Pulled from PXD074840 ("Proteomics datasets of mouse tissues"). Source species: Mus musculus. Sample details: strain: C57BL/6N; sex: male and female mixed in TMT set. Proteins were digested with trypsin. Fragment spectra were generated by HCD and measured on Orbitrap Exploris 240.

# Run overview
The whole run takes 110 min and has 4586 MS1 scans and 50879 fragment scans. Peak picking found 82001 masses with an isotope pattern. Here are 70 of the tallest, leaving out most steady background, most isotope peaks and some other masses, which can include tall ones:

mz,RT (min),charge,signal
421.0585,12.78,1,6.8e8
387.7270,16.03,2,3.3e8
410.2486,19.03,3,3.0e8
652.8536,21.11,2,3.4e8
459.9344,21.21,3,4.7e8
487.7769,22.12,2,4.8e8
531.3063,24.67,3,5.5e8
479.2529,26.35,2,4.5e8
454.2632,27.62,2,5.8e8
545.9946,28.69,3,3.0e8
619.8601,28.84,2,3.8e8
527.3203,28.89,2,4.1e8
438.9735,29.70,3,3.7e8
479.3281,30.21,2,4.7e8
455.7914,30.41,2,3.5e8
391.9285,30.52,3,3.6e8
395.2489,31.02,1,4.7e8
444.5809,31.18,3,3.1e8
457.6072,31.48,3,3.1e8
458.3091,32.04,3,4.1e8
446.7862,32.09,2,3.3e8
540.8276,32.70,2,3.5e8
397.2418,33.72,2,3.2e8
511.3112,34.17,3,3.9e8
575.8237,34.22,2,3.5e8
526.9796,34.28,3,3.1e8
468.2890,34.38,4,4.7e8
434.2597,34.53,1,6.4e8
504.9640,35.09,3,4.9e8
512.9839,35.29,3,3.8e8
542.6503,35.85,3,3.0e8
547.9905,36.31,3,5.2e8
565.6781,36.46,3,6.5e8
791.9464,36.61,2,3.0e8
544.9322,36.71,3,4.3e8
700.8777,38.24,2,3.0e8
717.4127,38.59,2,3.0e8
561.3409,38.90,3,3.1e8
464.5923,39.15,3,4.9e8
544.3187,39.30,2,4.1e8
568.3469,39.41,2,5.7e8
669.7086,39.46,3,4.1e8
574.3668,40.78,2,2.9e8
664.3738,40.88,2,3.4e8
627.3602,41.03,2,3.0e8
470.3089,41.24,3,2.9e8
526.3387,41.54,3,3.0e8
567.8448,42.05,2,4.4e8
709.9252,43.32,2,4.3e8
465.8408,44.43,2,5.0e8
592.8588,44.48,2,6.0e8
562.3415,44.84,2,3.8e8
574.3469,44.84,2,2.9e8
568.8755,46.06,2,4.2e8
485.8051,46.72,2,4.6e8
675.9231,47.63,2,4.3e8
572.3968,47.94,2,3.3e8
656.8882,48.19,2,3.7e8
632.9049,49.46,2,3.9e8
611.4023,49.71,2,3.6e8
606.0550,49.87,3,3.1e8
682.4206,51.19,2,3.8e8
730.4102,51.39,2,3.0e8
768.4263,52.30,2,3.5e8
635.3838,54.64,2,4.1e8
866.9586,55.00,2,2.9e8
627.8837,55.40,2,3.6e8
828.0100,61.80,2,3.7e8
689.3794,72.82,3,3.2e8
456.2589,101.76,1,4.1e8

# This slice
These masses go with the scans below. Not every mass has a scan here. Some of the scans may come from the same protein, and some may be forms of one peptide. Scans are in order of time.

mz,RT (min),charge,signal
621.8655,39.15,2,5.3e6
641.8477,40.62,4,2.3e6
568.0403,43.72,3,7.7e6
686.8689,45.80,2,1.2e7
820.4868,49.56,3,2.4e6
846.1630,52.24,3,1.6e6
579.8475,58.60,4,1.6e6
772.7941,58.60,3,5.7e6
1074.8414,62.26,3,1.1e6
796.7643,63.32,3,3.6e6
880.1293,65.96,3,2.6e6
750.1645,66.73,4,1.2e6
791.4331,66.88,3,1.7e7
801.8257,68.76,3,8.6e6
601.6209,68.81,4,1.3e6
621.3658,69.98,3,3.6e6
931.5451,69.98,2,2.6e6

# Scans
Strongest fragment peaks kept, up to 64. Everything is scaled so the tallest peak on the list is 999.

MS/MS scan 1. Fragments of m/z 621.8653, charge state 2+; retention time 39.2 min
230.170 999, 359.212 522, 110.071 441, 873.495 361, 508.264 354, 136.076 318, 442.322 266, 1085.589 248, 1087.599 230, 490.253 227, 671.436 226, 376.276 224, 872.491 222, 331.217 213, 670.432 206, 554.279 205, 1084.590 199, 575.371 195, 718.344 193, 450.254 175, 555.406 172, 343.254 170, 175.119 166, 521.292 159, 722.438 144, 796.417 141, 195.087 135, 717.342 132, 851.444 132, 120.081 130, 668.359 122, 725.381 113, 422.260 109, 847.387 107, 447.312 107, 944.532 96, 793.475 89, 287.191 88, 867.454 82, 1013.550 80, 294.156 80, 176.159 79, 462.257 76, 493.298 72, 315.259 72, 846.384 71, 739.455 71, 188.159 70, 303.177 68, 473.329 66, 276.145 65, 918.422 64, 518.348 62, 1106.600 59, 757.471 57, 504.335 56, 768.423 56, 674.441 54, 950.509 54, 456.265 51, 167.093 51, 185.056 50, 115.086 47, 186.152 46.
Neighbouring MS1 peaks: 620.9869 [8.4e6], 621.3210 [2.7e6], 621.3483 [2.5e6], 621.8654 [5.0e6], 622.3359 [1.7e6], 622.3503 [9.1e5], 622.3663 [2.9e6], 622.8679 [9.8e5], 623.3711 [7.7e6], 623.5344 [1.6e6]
Putative peptide: (tmt)-GYAFGAAK(tmt) - 99%
Explained peaks: 120.081 is immonium F, 136.076 is immonium Y, 230.170 is tag ion, 287.191 is b1, 376.276 is y1, 422.260 is a2, 447.312 is y2, 450.254 is b2, 493.298 is a3, 518.348 is y3, 521.292 is b3, 575.371 is y4, 668.359 is b4, 722.438 is y5, 725.381 is b5, 768.423 is a6, 793.475 is y6, 796.417 is b6, 867.454 is b7
Further peaks fit a co-eluting peptide: (tmt)-IVLDSDAAEYGGHQR/3 at m/z 620.65, with 175.119 is y1, 303.177 is y2, 442.322 is b2, 554.279 is y5, 555.406 is b3, 670.432 is b4, 717.342 is y6, 846.384 is y7, 872.491 is b6

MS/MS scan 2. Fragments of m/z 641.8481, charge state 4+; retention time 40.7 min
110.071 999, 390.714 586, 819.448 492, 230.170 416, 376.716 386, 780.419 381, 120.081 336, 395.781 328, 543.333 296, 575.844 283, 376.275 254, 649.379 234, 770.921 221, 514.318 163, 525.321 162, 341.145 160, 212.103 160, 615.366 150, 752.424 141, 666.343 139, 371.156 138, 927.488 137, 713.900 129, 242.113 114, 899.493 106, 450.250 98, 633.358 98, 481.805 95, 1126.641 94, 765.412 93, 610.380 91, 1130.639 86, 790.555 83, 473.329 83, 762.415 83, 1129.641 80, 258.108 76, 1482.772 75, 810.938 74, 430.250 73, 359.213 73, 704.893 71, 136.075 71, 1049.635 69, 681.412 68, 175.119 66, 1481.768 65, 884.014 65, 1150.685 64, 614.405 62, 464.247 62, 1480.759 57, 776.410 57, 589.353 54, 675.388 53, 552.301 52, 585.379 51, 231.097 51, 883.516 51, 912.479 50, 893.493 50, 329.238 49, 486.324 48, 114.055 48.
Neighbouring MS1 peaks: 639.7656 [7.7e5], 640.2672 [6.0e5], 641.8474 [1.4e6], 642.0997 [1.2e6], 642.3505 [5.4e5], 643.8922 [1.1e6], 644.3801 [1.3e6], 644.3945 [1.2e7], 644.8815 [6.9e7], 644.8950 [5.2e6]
Putative peptide: (tmt)-VGQEHFPNEFTSGDGK(tmt)K(tmt) - 99%
Explained peaks: 110.071 is immonium H, 120.081 is immonium F, 212.103 is internal PN, 230.170 is tag ion, 258.108 is internal QE, 329.238 is b1, 341.145 is internal PNE, 376.275 is y1, 390.714 is b5²⁺, 395.781 is y3²⁺, 464.247 is b6²⁺, 481.805 is y5²⁺, 486.324 is a3, 514.318 is b3, 525.321 is y6²⁺, 575.844 is y7²⁺, 649.379 is y8²⁺, 704.893 is y9-H2O²⁺, 713.900 is y9²⁺, 752.424 is a5, 762.415 is b5-H2O, 770.921 is y10²⁺, 780.419 is b5, 790.555 is y3, 810.938 is y11-NH3²⁺, 819.448 is y11²⁺, 899.493 is a6, 927.488 is b6, 1049.635 is y6, 1150.685 is y7

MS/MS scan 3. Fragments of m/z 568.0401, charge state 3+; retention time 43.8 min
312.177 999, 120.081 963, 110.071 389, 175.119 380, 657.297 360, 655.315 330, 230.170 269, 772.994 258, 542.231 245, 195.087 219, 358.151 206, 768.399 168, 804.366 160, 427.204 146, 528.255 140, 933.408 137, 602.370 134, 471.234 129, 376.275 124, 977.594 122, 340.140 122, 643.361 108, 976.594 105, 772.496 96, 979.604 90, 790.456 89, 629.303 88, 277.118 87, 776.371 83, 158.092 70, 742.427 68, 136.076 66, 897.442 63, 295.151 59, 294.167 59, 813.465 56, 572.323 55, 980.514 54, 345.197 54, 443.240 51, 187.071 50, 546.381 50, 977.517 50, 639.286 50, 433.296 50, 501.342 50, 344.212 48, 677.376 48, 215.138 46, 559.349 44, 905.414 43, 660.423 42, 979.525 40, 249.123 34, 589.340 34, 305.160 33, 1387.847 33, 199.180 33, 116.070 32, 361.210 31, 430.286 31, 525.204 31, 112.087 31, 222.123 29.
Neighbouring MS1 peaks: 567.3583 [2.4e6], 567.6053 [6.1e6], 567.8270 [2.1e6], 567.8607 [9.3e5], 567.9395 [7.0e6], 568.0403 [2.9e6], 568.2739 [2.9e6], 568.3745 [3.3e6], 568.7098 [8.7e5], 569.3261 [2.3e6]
Putative peptide: (tmt)-TVTIK(tmt)VPEK(tmt) - 90%
Explained peaks: 230.170 is tag ion, 376.275 is y1, 430.286 is b2, 501.342 is b5²⁺, 602.370 is y3

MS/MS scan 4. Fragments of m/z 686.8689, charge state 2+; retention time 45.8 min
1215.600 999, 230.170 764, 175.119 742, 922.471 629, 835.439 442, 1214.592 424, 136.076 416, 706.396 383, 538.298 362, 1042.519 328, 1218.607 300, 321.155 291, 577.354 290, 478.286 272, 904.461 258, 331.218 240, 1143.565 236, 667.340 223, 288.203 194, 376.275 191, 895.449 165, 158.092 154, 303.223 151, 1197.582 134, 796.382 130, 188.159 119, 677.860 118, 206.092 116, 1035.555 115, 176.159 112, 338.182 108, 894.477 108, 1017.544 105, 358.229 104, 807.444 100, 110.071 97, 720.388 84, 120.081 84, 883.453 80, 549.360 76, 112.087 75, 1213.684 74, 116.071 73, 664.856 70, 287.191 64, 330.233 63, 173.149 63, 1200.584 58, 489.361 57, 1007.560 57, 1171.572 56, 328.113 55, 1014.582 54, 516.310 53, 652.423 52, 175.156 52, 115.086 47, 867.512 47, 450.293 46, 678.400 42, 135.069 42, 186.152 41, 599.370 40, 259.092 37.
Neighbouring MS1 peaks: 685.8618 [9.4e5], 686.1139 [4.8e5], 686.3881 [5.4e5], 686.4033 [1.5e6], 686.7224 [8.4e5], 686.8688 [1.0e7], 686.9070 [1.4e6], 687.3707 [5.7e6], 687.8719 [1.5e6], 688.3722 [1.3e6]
Putative peptide: (tmt)-TFVEESIYR - 99%
Explained peaks: 112.087 is immonium R-NH3, 120.081 is immonium F, 136.076 is immonium Y, 158.092 is y1-NH3, 175.119 is y1, 230.170 is tag ion, 259.092 is internal EE, 303.223 is a1, 321.155 is y2-NH3, 331.218 is b1, 338.182 is y2, 450.293 is a2, 478.286 is b2, 538.298 is y4, 549.360 is a3, 577.354 is b3, 667.340 is y5, 677.860 is parent-H2O²⁺, 678.400 is a4, 706.396 is b4, 796.382 is y6, 807.444 is a5, 835.439 is b5, 894.477 is a6, 895.449 is y7, 904.461 is b6-H2O, 922.471 is b6, 1007.560 is a7, 1017.544 is b7-H2O, 1035.555 is b7, 1042.519 is y8
Further peaks fit a co-eluting peptide: (tmt)-QFSQYIK(tmt)/2 at m/z 686.41, with 376.275 is y1, 489.361 is y2, 652.423 is y3, 720.388 is b4, 867.512 is y5, 883.453 is b5, 1014.582 is y6

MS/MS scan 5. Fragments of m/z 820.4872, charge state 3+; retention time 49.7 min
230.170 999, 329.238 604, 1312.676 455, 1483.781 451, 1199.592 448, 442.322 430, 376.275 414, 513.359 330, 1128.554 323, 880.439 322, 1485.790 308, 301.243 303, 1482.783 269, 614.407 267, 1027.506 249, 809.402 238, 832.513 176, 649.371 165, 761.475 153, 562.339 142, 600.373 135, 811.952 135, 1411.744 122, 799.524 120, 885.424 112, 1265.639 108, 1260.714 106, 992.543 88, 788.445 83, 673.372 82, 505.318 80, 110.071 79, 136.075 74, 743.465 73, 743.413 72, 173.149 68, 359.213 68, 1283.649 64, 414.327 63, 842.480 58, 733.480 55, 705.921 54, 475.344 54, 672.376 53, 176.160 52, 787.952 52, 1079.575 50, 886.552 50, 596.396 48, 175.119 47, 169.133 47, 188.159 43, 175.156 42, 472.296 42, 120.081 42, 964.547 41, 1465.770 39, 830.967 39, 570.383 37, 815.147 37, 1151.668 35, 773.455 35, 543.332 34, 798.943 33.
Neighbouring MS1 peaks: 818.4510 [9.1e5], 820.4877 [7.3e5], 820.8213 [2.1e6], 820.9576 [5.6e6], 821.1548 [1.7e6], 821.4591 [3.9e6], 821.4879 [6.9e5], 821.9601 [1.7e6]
Putative peptide: (tmt)-ELAEAVK(tmt)PNYSPNIVK(tmt) - 90%
Explained peaks: 136.075 is immonium Y, 230.170 is tag ion, 359.213 is b1, 376.275 is y1, 472.296 is b2, 475.344 is y2, 543.332 is b3, 600.373 is b7²⁺, 672.376 is b4, 705.921 is b9²⁺, 743.413 is b5, 799.524 is y5, 830.967 is b11²⁺, 842.480 is b6, 886.552 is y6, 1260.714 is y9
Further peaks fit a co-eluting peptide: (tmt)-VIATFAC(cam)SGEK(tmt)/2 at m/z 820.96, with 442.322 is b2, 505.318 is y2, 513.359 is b3, 562.339 is y3, 614.407 is b4, 649.371 is y4, 761.475 is b5, 809.402 is y5, 832.513 is b6, 880.439 is y6, 992.543 is b7, 1027.506 is y7, 1079.575 is b8, 1128.554 is y8, 1199.592 is y9, 1265.639 is b10, 1312.676 is y10

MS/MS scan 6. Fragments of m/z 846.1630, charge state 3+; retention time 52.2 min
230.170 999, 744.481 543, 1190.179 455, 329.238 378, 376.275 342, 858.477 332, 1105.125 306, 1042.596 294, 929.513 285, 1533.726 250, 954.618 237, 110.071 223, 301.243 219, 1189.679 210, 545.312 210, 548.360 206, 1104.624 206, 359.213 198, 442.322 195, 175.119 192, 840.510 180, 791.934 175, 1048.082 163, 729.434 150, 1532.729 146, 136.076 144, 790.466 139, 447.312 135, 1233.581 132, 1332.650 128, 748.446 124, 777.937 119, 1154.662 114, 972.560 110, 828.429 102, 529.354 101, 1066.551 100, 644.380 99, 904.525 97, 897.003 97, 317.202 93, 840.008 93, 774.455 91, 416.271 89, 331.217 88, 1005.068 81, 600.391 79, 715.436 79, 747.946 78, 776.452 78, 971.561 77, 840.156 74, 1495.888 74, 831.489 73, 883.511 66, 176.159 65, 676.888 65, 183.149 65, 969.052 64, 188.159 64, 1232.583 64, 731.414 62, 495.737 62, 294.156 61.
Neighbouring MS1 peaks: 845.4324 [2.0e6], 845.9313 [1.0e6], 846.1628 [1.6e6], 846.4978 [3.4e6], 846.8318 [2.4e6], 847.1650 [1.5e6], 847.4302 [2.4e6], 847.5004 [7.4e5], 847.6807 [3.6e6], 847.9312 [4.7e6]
Putative peptide: (tmt)-VISAEEALPGRTEPIPVTAK(tmt) - 99%
Explained peaks: 230.170 is tag ion, 301.243 is a1, 329.238 is b1, 376.275 is y1, 442.322 is b2, 447.312 is y2, 529.354 is b3, 548.360 is y3, 600.391 is b4, 676.888 is b11²⁺, 729.434 is b5, 744.481 is y5, 747.946 is y12²⁺, 748.446 is y12²⁺ isotope, 791.934 is b13²⁺, 831.489 is y14-NH3²⁺, 840.008 is y14²⁺, 840.156 is parent-H2O³⁺, 840.510 is y14²⁺ isotope, 858.477 is b6, 897.003 is b15²⁺, 904.525 is y15²⁺, 929.513 is b7, 954.618 is y7, 969.052 is y16²⁺, 1042.596 is b8, 1048.082 is y18²⁺, 1104.624 is y19²⁺, 1105.125 is y19²⁺ isotope

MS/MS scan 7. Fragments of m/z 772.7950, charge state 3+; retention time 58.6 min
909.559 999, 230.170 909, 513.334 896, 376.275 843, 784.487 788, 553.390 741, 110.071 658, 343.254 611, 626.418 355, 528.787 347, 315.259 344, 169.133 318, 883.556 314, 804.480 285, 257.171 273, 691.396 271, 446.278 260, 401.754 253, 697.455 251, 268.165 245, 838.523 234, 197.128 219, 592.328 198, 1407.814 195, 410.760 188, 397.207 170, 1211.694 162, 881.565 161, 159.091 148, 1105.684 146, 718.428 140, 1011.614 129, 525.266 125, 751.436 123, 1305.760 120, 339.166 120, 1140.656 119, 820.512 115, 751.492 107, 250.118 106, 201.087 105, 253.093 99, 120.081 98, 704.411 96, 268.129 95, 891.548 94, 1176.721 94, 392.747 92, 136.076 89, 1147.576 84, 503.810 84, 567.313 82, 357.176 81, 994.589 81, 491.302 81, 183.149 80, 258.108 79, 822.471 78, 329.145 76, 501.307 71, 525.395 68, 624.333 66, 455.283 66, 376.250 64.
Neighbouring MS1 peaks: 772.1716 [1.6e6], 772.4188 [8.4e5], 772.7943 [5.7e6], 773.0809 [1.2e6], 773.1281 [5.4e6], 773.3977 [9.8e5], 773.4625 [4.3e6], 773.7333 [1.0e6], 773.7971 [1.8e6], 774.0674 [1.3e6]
Putative peptide: (tmt)-IPLPTSAPVAEQVSALHK(tmt) - 99%
Explained peaks: 110.071 is immonium H, 169.133 is internal PV-CO, 197.128 is internal PV, 201.087 is internal AE, 230.170 is tag ion, 257.171 is y2²⁺, 258.108 is internal EQ, 268.165 is internal APV, 315.259 is a1, 329.145 is internal AEQ, 339.166 is internal EQV-H2O, 343.254 is b1, 357.176 is internal EQV, 376.275 is y1, 392.747 is y5²⁺, 397.207 is internal PVAE, 513.334 is y2, 525.266 is internal PVAEQ, 525.395 is a3, 553.390 is b3, 567.313 is internal PLPTSA, 624.333 is internal PVAEQV, 626.418 is y3, 697.455 is y4, 704.411 is y11²⁺, 751.492 is b5, 784.487 is y5, 820.512 is b6-H2O, 838.523 is b6, 881.565 is a7, 883.556 is y6, 891.548 is b7-H2O, 909.559 is b7, 994.589 is y7-NH3, 1011.614 is y7, 1105.684 is b9, 1140.656 is y8, 1176.721 is b10, 1211.694 is y9, 1305.760 is b11, 1407.814 is y11

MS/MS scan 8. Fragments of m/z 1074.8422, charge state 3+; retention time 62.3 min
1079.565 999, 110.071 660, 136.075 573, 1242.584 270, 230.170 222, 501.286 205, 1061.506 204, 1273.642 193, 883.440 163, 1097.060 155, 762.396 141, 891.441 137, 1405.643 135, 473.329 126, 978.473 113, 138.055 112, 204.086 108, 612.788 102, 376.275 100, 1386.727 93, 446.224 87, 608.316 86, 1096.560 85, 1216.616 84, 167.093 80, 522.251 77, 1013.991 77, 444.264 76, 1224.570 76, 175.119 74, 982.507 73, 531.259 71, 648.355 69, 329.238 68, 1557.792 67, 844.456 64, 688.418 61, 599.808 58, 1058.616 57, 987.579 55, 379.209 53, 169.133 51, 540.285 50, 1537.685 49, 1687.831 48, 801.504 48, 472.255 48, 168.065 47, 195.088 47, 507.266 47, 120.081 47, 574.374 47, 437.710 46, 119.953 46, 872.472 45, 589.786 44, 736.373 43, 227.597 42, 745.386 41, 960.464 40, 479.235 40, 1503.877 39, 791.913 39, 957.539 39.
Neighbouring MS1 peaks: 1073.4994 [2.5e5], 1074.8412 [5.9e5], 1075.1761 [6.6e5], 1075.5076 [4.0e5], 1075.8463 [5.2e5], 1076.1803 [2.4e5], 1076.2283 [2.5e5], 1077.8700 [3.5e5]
Putative peptide: (tmt)-VGDFNESTYYMEGNLGHPVFQTQFGR - 99%
Explained peaks: 110.071 is immonium H, 120.081 is immonium F, 136.075 is immonium Y, 167.093 is internal GH-CO, 175.119 is y1, 195.088 is internal GH, 230.170 is tag ion, 329.238 is b1, 379.209 is y3, 472.255 is internal PVFQ, 501.286 is b3, 507.266 is y4, 540.285 is y9²⁺, 599.808 is y10-H2O²⁺, 608.316 is y5, 648.355 is b4, 736.373 is y6, 762.396 is b5, 883.440 is y7, 891.441 is b6, 960.464 is b7-H2O, 978.473 is b7, 982.507 is y8, 1061.506 is b8-H2O, 1079.565 is y9, 1216.616 is y10, 1224.570 is b9-H2O, 1242.584 is b9, 1273.642 is y11, 1386.727 is y12, 1405.643 is b10, 1557.792 is y14

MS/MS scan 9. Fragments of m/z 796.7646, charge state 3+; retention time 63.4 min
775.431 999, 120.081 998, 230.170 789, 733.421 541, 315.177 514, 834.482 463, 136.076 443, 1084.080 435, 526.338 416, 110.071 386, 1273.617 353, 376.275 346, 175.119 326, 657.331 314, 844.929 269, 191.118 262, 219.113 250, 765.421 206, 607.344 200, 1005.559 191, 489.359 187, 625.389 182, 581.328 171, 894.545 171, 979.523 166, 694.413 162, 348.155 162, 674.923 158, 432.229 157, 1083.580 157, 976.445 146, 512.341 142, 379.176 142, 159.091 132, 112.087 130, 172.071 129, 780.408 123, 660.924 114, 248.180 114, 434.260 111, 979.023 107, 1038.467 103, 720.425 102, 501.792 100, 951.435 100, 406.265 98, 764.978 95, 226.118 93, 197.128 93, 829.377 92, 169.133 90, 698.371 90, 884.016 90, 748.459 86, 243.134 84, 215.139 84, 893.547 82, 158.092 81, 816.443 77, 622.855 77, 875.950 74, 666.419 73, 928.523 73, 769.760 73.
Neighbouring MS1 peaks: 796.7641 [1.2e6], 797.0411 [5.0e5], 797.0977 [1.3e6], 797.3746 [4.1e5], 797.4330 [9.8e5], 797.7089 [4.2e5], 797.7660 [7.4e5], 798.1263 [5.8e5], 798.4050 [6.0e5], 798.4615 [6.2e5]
Putative peptide: (tmt)-GFFIK(tmt)PTVFGDVQDGM(ox)R - 99%
Explained peaks: 112.087 is immonium R-NH3, 120.081 is immonium F, 158.092 is y1-NH3, 175.119 is y1, 230.170 is tag ion, 315.177 is y3-CH4SO, 379.176 is y3, 406.265 is a2, 434.260 is b2, 526.338 is b5²⁺, 581.328 is b3, 625.389 is b7²⁺, 657.331 is y6-CH4SO, 666.419 is a4, 674.923 is b8²⁺, 694.413 is b4, 748.459 is b9²⁺, 775.431 is parent-CH4SO³⁺, 829.377 is y8-CH4SO, 834.482 is b11²⁺, 884.016 is b12²⁺, 976.445 is y9-CH4SO, 1005.559 is b14²⁺, 1273.617 is y12-CH4SO

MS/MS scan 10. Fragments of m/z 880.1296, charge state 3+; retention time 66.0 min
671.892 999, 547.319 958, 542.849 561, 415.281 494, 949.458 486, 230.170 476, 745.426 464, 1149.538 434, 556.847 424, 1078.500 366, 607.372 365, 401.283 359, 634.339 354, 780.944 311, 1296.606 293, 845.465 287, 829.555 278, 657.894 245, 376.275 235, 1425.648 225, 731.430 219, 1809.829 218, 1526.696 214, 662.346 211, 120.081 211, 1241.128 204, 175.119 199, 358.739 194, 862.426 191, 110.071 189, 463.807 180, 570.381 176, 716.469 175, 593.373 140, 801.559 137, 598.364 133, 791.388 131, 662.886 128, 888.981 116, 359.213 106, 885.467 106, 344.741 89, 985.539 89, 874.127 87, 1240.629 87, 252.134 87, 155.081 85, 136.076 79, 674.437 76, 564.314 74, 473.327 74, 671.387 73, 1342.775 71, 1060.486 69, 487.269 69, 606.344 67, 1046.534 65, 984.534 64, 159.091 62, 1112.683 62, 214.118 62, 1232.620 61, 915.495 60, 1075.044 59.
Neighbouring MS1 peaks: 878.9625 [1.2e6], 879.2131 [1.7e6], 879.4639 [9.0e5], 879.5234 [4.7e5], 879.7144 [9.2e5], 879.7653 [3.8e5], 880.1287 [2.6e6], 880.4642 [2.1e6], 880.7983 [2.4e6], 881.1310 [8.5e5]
Putative peptide: (tmt)-EK(tmt)LPWTEFAESAEDGLTTR - 99%
Explained peaks: 120.081 is immonium F, 159.091 is immonium W, 175.119 is y1, 230.170 is tag ion, 358.739 is b2²⁺, 359.213 is b1, 415.281 is b3²⁺, 463.807 is b4²⁺, 547.319 is y5, 556.847 is b5²⁺, 598.364 is b6-H2O²⁺, 607.372 is b6²⁺, 662.346 is y6, 662.886 is b7-H2O²⁺, 671.892 is b7²⁺, 716.469 is b2, 745.426 is b8²⁺, 780.944 is b9²⁺, 791.388 is y7, 801.559 is a3, 829.555 is b3, 845.465 is b10²⁺, 862.426 is y8, 874.127 is parent-H2O³⁺, 888.981 is b11²⁺, 915.495 is b12-H2O²⁺, 949.458 is y9, 1046.534 is b14²⁺, 1060.486 is y10-H2O, 1075.044 is b15²⁺, 1078.500 is y10, 1112.683 is b5, 1149.538 is y11, 1296.606 is y12, 1342.775 is b7, 1425.648 is y13, 1526.696 is y14, 1809.829 is y16
Further peaks fit a co-eluting peptide: (tmt)-EAGFPPGVVNIVPGYGPTAGAAISSHMDVDK(tmt)/4 at m/z 878.71, with 376.275 is y1, 487.269 is b3, 634.339 is b4, 885.467 is b7, 984.534 is b8

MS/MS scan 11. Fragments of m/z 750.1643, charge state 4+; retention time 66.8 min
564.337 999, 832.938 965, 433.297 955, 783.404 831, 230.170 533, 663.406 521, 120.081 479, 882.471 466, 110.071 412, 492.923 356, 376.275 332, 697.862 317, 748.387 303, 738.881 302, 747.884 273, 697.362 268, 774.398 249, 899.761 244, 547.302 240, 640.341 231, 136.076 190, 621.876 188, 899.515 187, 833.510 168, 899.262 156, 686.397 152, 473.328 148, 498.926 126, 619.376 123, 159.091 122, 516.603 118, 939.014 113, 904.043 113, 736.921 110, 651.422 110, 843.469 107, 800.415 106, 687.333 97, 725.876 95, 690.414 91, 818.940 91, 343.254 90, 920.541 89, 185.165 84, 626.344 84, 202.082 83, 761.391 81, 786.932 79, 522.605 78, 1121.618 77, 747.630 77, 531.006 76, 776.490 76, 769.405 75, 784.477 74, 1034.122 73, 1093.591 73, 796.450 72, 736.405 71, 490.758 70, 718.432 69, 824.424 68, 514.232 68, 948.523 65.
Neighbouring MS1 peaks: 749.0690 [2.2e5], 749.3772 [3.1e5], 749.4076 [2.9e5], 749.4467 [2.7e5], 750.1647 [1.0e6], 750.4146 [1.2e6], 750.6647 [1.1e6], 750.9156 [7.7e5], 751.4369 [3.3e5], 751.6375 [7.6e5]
Putative peptide: (tmt)-DREHGGVLWNTAVVISNSGLVMGK(tmt) - 99%
Explained peaks: 110.071 is immonium H, 159.091 is immonium W, 202.082 is internal SN, 230.170 is tag ion, 376.275 is y1, 433.297 is y2, 490.758 is b7²⁺, 498.926 is b11³⁺, 522.605 is b12³⁺, 547.302 is b8²⁺, 564.337 is y3, 626.344 is b15³⁺, 640.341 is b9²⁺, 663.406 is y4, 697.362 is b10²⁺, 697.862 is b10²⁺ isotope, 738.881 is b11-H2O²⁺, 747.884 is b11²⁺, 748.387 is b11²⁺ isotope, 774.398 is b12-H2O²⁺, 776.490 is y5, 783.404 is b12²⁺, 824.424 is b5, 832.938 is b13²⁺, 833.510 is y6, 882.471 is b14²⁺, 920.541 is y7, 939.014 is b15²⁺, 1093.591 is b8, 1121.618 is y9

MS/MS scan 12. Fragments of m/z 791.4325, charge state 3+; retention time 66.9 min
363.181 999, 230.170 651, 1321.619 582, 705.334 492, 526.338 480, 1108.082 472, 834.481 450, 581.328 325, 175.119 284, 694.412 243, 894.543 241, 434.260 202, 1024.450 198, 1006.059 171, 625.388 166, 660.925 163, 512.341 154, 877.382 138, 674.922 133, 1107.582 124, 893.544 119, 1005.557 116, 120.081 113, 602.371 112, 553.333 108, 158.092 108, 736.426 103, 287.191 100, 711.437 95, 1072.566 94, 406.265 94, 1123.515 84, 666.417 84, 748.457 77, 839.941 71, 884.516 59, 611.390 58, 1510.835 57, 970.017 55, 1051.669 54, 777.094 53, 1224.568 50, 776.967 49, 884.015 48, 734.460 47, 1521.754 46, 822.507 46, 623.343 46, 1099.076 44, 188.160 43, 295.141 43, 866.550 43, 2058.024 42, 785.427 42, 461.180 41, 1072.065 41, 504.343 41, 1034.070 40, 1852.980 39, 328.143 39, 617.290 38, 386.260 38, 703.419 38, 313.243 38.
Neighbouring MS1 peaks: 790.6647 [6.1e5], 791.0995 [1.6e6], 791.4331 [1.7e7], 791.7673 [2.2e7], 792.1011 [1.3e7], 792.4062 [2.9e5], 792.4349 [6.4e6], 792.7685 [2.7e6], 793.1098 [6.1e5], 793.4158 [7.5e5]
Relative to scan 9, this peptide measures about 16.00 Da lighter. Shared peaks include scan 9's b5²⁺, b7²⁺, b8²⁺, b9²⁺, b11²⁺, b12²⁺, b14²⁺ and y1. Shifted by that mass: that scan's y3 to 363.181.
Putative peptide: (tmt)-GFFIK(tmt)PTVFGDVQDGMR - 99%
Explained peaks: 120.081 is immonium F, 158.092 is y1-NH3, 175.119 is y1, 230.170 is tag ion, 287.191 is b1, 363.181 is y3, 406.265 is a2, 434.260 is b2, 461.180 is y4-NH3, 526.338 is b5²⁺, 553.333 is a3, 581.328 is b3, 617.290 is internal PTVFGD, 625.388 is b7²⁺, 666.417 is a4, 674.922 is b8²⁺, 694.412 is b4, 705.334 is y6, 748.457 is b9²⁺, 776.967 is b10²⁺, 785.427 is parent-H2O³⁺, 834.481 is b11²⁺, 839.941 is y13²⁺, 877.382 is y8, 884.015 is b12²⁺, 884.516 is b12²⁺ isotope, 970.017 is y15²⁺, 1005.557 is b14²⁺, 1006.059 is b14²⁺ isotope, 1024.450 is y9, 1034.070 is b15²⁺, 1051.669 is b5, 1123.515 is y10, 1224.568 is y11, 1321.619 is y12

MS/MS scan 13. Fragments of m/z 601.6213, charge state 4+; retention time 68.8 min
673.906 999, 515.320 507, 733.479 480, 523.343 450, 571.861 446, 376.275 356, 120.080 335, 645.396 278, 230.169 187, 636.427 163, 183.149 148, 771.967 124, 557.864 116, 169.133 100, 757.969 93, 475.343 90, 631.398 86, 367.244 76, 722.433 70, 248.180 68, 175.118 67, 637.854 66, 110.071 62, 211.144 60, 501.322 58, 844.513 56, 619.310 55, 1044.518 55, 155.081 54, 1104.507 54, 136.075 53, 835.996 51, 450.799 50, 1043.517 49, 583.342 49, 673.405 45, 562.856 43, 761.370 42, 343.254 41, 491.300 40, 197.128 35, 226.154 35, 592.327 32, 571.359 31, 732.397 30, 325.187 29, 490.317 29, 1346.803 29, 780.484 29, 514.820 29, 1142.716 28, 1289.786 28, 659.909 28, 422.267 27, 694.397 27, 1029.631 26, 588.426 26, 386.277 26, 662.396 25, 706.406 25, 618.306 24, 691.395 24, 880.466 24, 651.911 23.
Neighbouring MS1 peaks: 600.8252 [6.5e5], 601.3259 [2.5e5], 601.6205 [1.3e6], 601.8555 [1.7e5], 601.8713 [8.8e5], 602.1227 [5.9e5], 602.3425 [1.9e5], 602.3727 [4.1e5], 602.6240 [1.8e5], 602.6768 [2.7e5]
Putative peptide: (tmt)-IAK(tmt)EEIFGPVQPLFK(tmt) - 99%
Explained peaks: 120.080 is immonium F, 155.081 is internal GP, 169.133 is internal PV-CO, 183.149 is internal PL-CO, 197.128 is internal PV, 211.144 is internal PL, 230.169 is tag ion, 325.187 is internal PVQ, 343.254 is b1, 367.244 is y4²⁺, 376.275 is y1, 386.277 is b3²⁺, 450.799 is b4²⁺, 515.320 is b5²⁺, 523.343 is y2, 562.856 is b6-H2O²⁺, 571.861 is b6²⁺, 636.427 is y3, 645.396 is b7²⁺, 673.906 is b8²⁺, 722.433 is b9²⁺, 733.479 is y4, 771.967 is b10²⁺, 835.996 is b11²⁺, 844.513 is y5-NH3, 1029.631 is b5, 1142.716 is b6, 1289.786 is b7, 1346.803 is b8

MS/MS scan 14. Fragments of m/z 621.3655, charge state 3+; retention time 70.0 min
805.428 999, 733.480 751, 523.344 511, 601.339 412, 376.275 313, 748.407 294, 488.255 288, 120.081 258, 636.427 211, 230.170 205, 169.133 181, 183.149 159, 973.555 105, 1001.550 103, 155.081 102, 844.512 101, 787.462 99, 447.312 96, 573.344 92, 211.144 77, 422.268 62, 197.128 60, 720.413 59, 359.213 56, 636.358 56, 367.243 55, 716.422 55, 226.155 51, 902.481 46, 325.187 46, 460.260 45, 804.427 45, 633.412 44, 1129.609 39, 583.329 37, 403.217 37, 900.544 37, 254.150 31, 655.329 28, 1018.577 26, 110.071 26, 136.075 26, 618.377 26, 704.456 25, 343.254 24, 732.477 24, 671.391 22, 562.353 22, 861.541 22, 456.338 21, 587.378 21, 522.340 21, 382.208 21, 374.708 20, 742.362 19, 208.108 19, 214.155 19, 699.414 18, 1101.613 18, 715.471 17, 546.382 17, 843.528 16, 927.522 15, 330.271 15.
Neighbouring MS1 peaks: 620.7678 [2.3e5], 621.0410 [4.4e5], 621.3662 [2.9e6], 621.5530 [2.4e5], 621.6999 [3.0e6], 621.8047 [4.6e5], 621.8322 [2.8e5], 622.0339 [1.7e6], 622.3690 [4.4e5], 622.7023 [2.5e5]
Relative to scan 13, this peptide measures about 541.38 Da lighter. The peaks in common include that scan's y1, y2, y3, y4 and y4²⁺. Shifted by that mass: scan 13's b5 to 488.255 (b2 here), b6 to 601.339 (b3 here), b7 to 748.407 (b4 here), b8 to 805.428 (b5 here).
Putative peptide: (tmt)-EEIFGPVQPLFK(tmt) - 99%
Explained peaks: 120.081 is immonium F, 155.081 is internal GP, 169.133 is internal PV-CO, 183.149 is internal PL-CO, 197.128 is internal PV, 211.144 is internal PL, 230.170 is tag ion, 254.150 is internal GPV, 325.187 is internal PVQ, 359.213 is b1, 367.243 is y4²⁺, 376.275 is y1, 382.208 is internal GPVQ, 460.260 is a2, 488.255 is b2, 523.344 is y2, 573.344 is a3, 583.329 is b3-H2O, 601.339 is b3, 636.427 is y3, 715.471 is y4-H2O, 720.413 is a4, 733.480 is y4, 748.407 is b4, 805.428 is b5, 844.512 is y5-NH3, 861.541 is y5, 902.481 is b6, 973.555 is a7, 1001.550 is b7, 1101.613 is a8, 1129.609 is b8

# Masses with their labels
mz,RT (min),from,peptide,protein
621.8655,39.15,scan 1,(tmt)-GYAFGAAK(tmt),Upb1
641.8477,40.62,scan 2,(tmt)-VGQEHFPNEFTSGDGK(tmt)K(tmt),Upb1
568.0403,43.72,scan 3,(tmt)-TVTIK(tmt)VPEK(tmt),Aldh1b1
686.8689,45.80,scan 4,(tmt)-TFVEESIYR,Aldh1b1
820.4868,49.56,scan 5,(tmt)-ELAEAVK(tmt)PNYSPNIVK(tmt),Upb1
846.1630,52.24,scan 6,(tmt)-VISAEEALPGRTEPIPVTAK(tmt),Msra
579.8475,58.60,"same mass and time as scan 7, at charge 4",(tmt)-IPLPTSAPVAEQVSALHK(tmt),Upb1
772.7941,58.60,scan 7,(tmt)-IPLPTSAPVAEQVSALHK(tmt),Upb1
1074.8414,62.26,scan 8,(tmt)-VGDFNESTYYMEGNLGHPVFQTQFGR,Upb1
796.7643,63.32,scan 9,(tmt)-GFFIK(tmt)PTVFGDVQDGM(ox)R,Aldh1b1
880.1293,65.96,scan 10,(tmt)-EK(tmt)LPWTEFAESAEDGLTTR,Upb1
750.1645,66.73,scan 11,(tmt)-DREHGGVLWNTAVVISNSGLVMGK(tmt),Upb1
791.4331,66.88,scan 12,(tmt)-GFFIK(tmt)PTVFGDVQDGMR,Aldh1b1
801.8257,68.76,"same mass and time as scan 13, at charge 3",(tmt)-IAK(tmt)EEIFGPVQPLFK(tmt),Aldh1b1
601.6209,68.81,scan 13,(tmt)-IAK(tmt)EEIFGPVQPLFK(tmt),Aldh1b1
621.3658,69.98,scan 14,(tmt)-EEIFGPVQPLFK(tmt),Aldh1b1
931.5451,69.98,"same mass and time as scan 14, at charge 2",(tmt)-EEIFGPVQPLFK(tmt),Aldh1b1

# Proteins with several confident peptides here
- Scans 1, 2, 5, 7, 8, 10 and 11: 7 peptides of Beta-ureidopropionase (Upb1, Q8VC97). These scans cover residues 56-63, 81-98, 131-149, 170-193, 202-227, 289-305 and 368-383 of its 393 residues.
- Scans 3, 4, 9, 12, 13 and 14: 5 peptides of Aldehyde dehydrogenase X, mitochondrial (Aldh1b1, Q9CZS1). These scans cover residues 327-335, 397-428 and 509-517 of its 519 residues.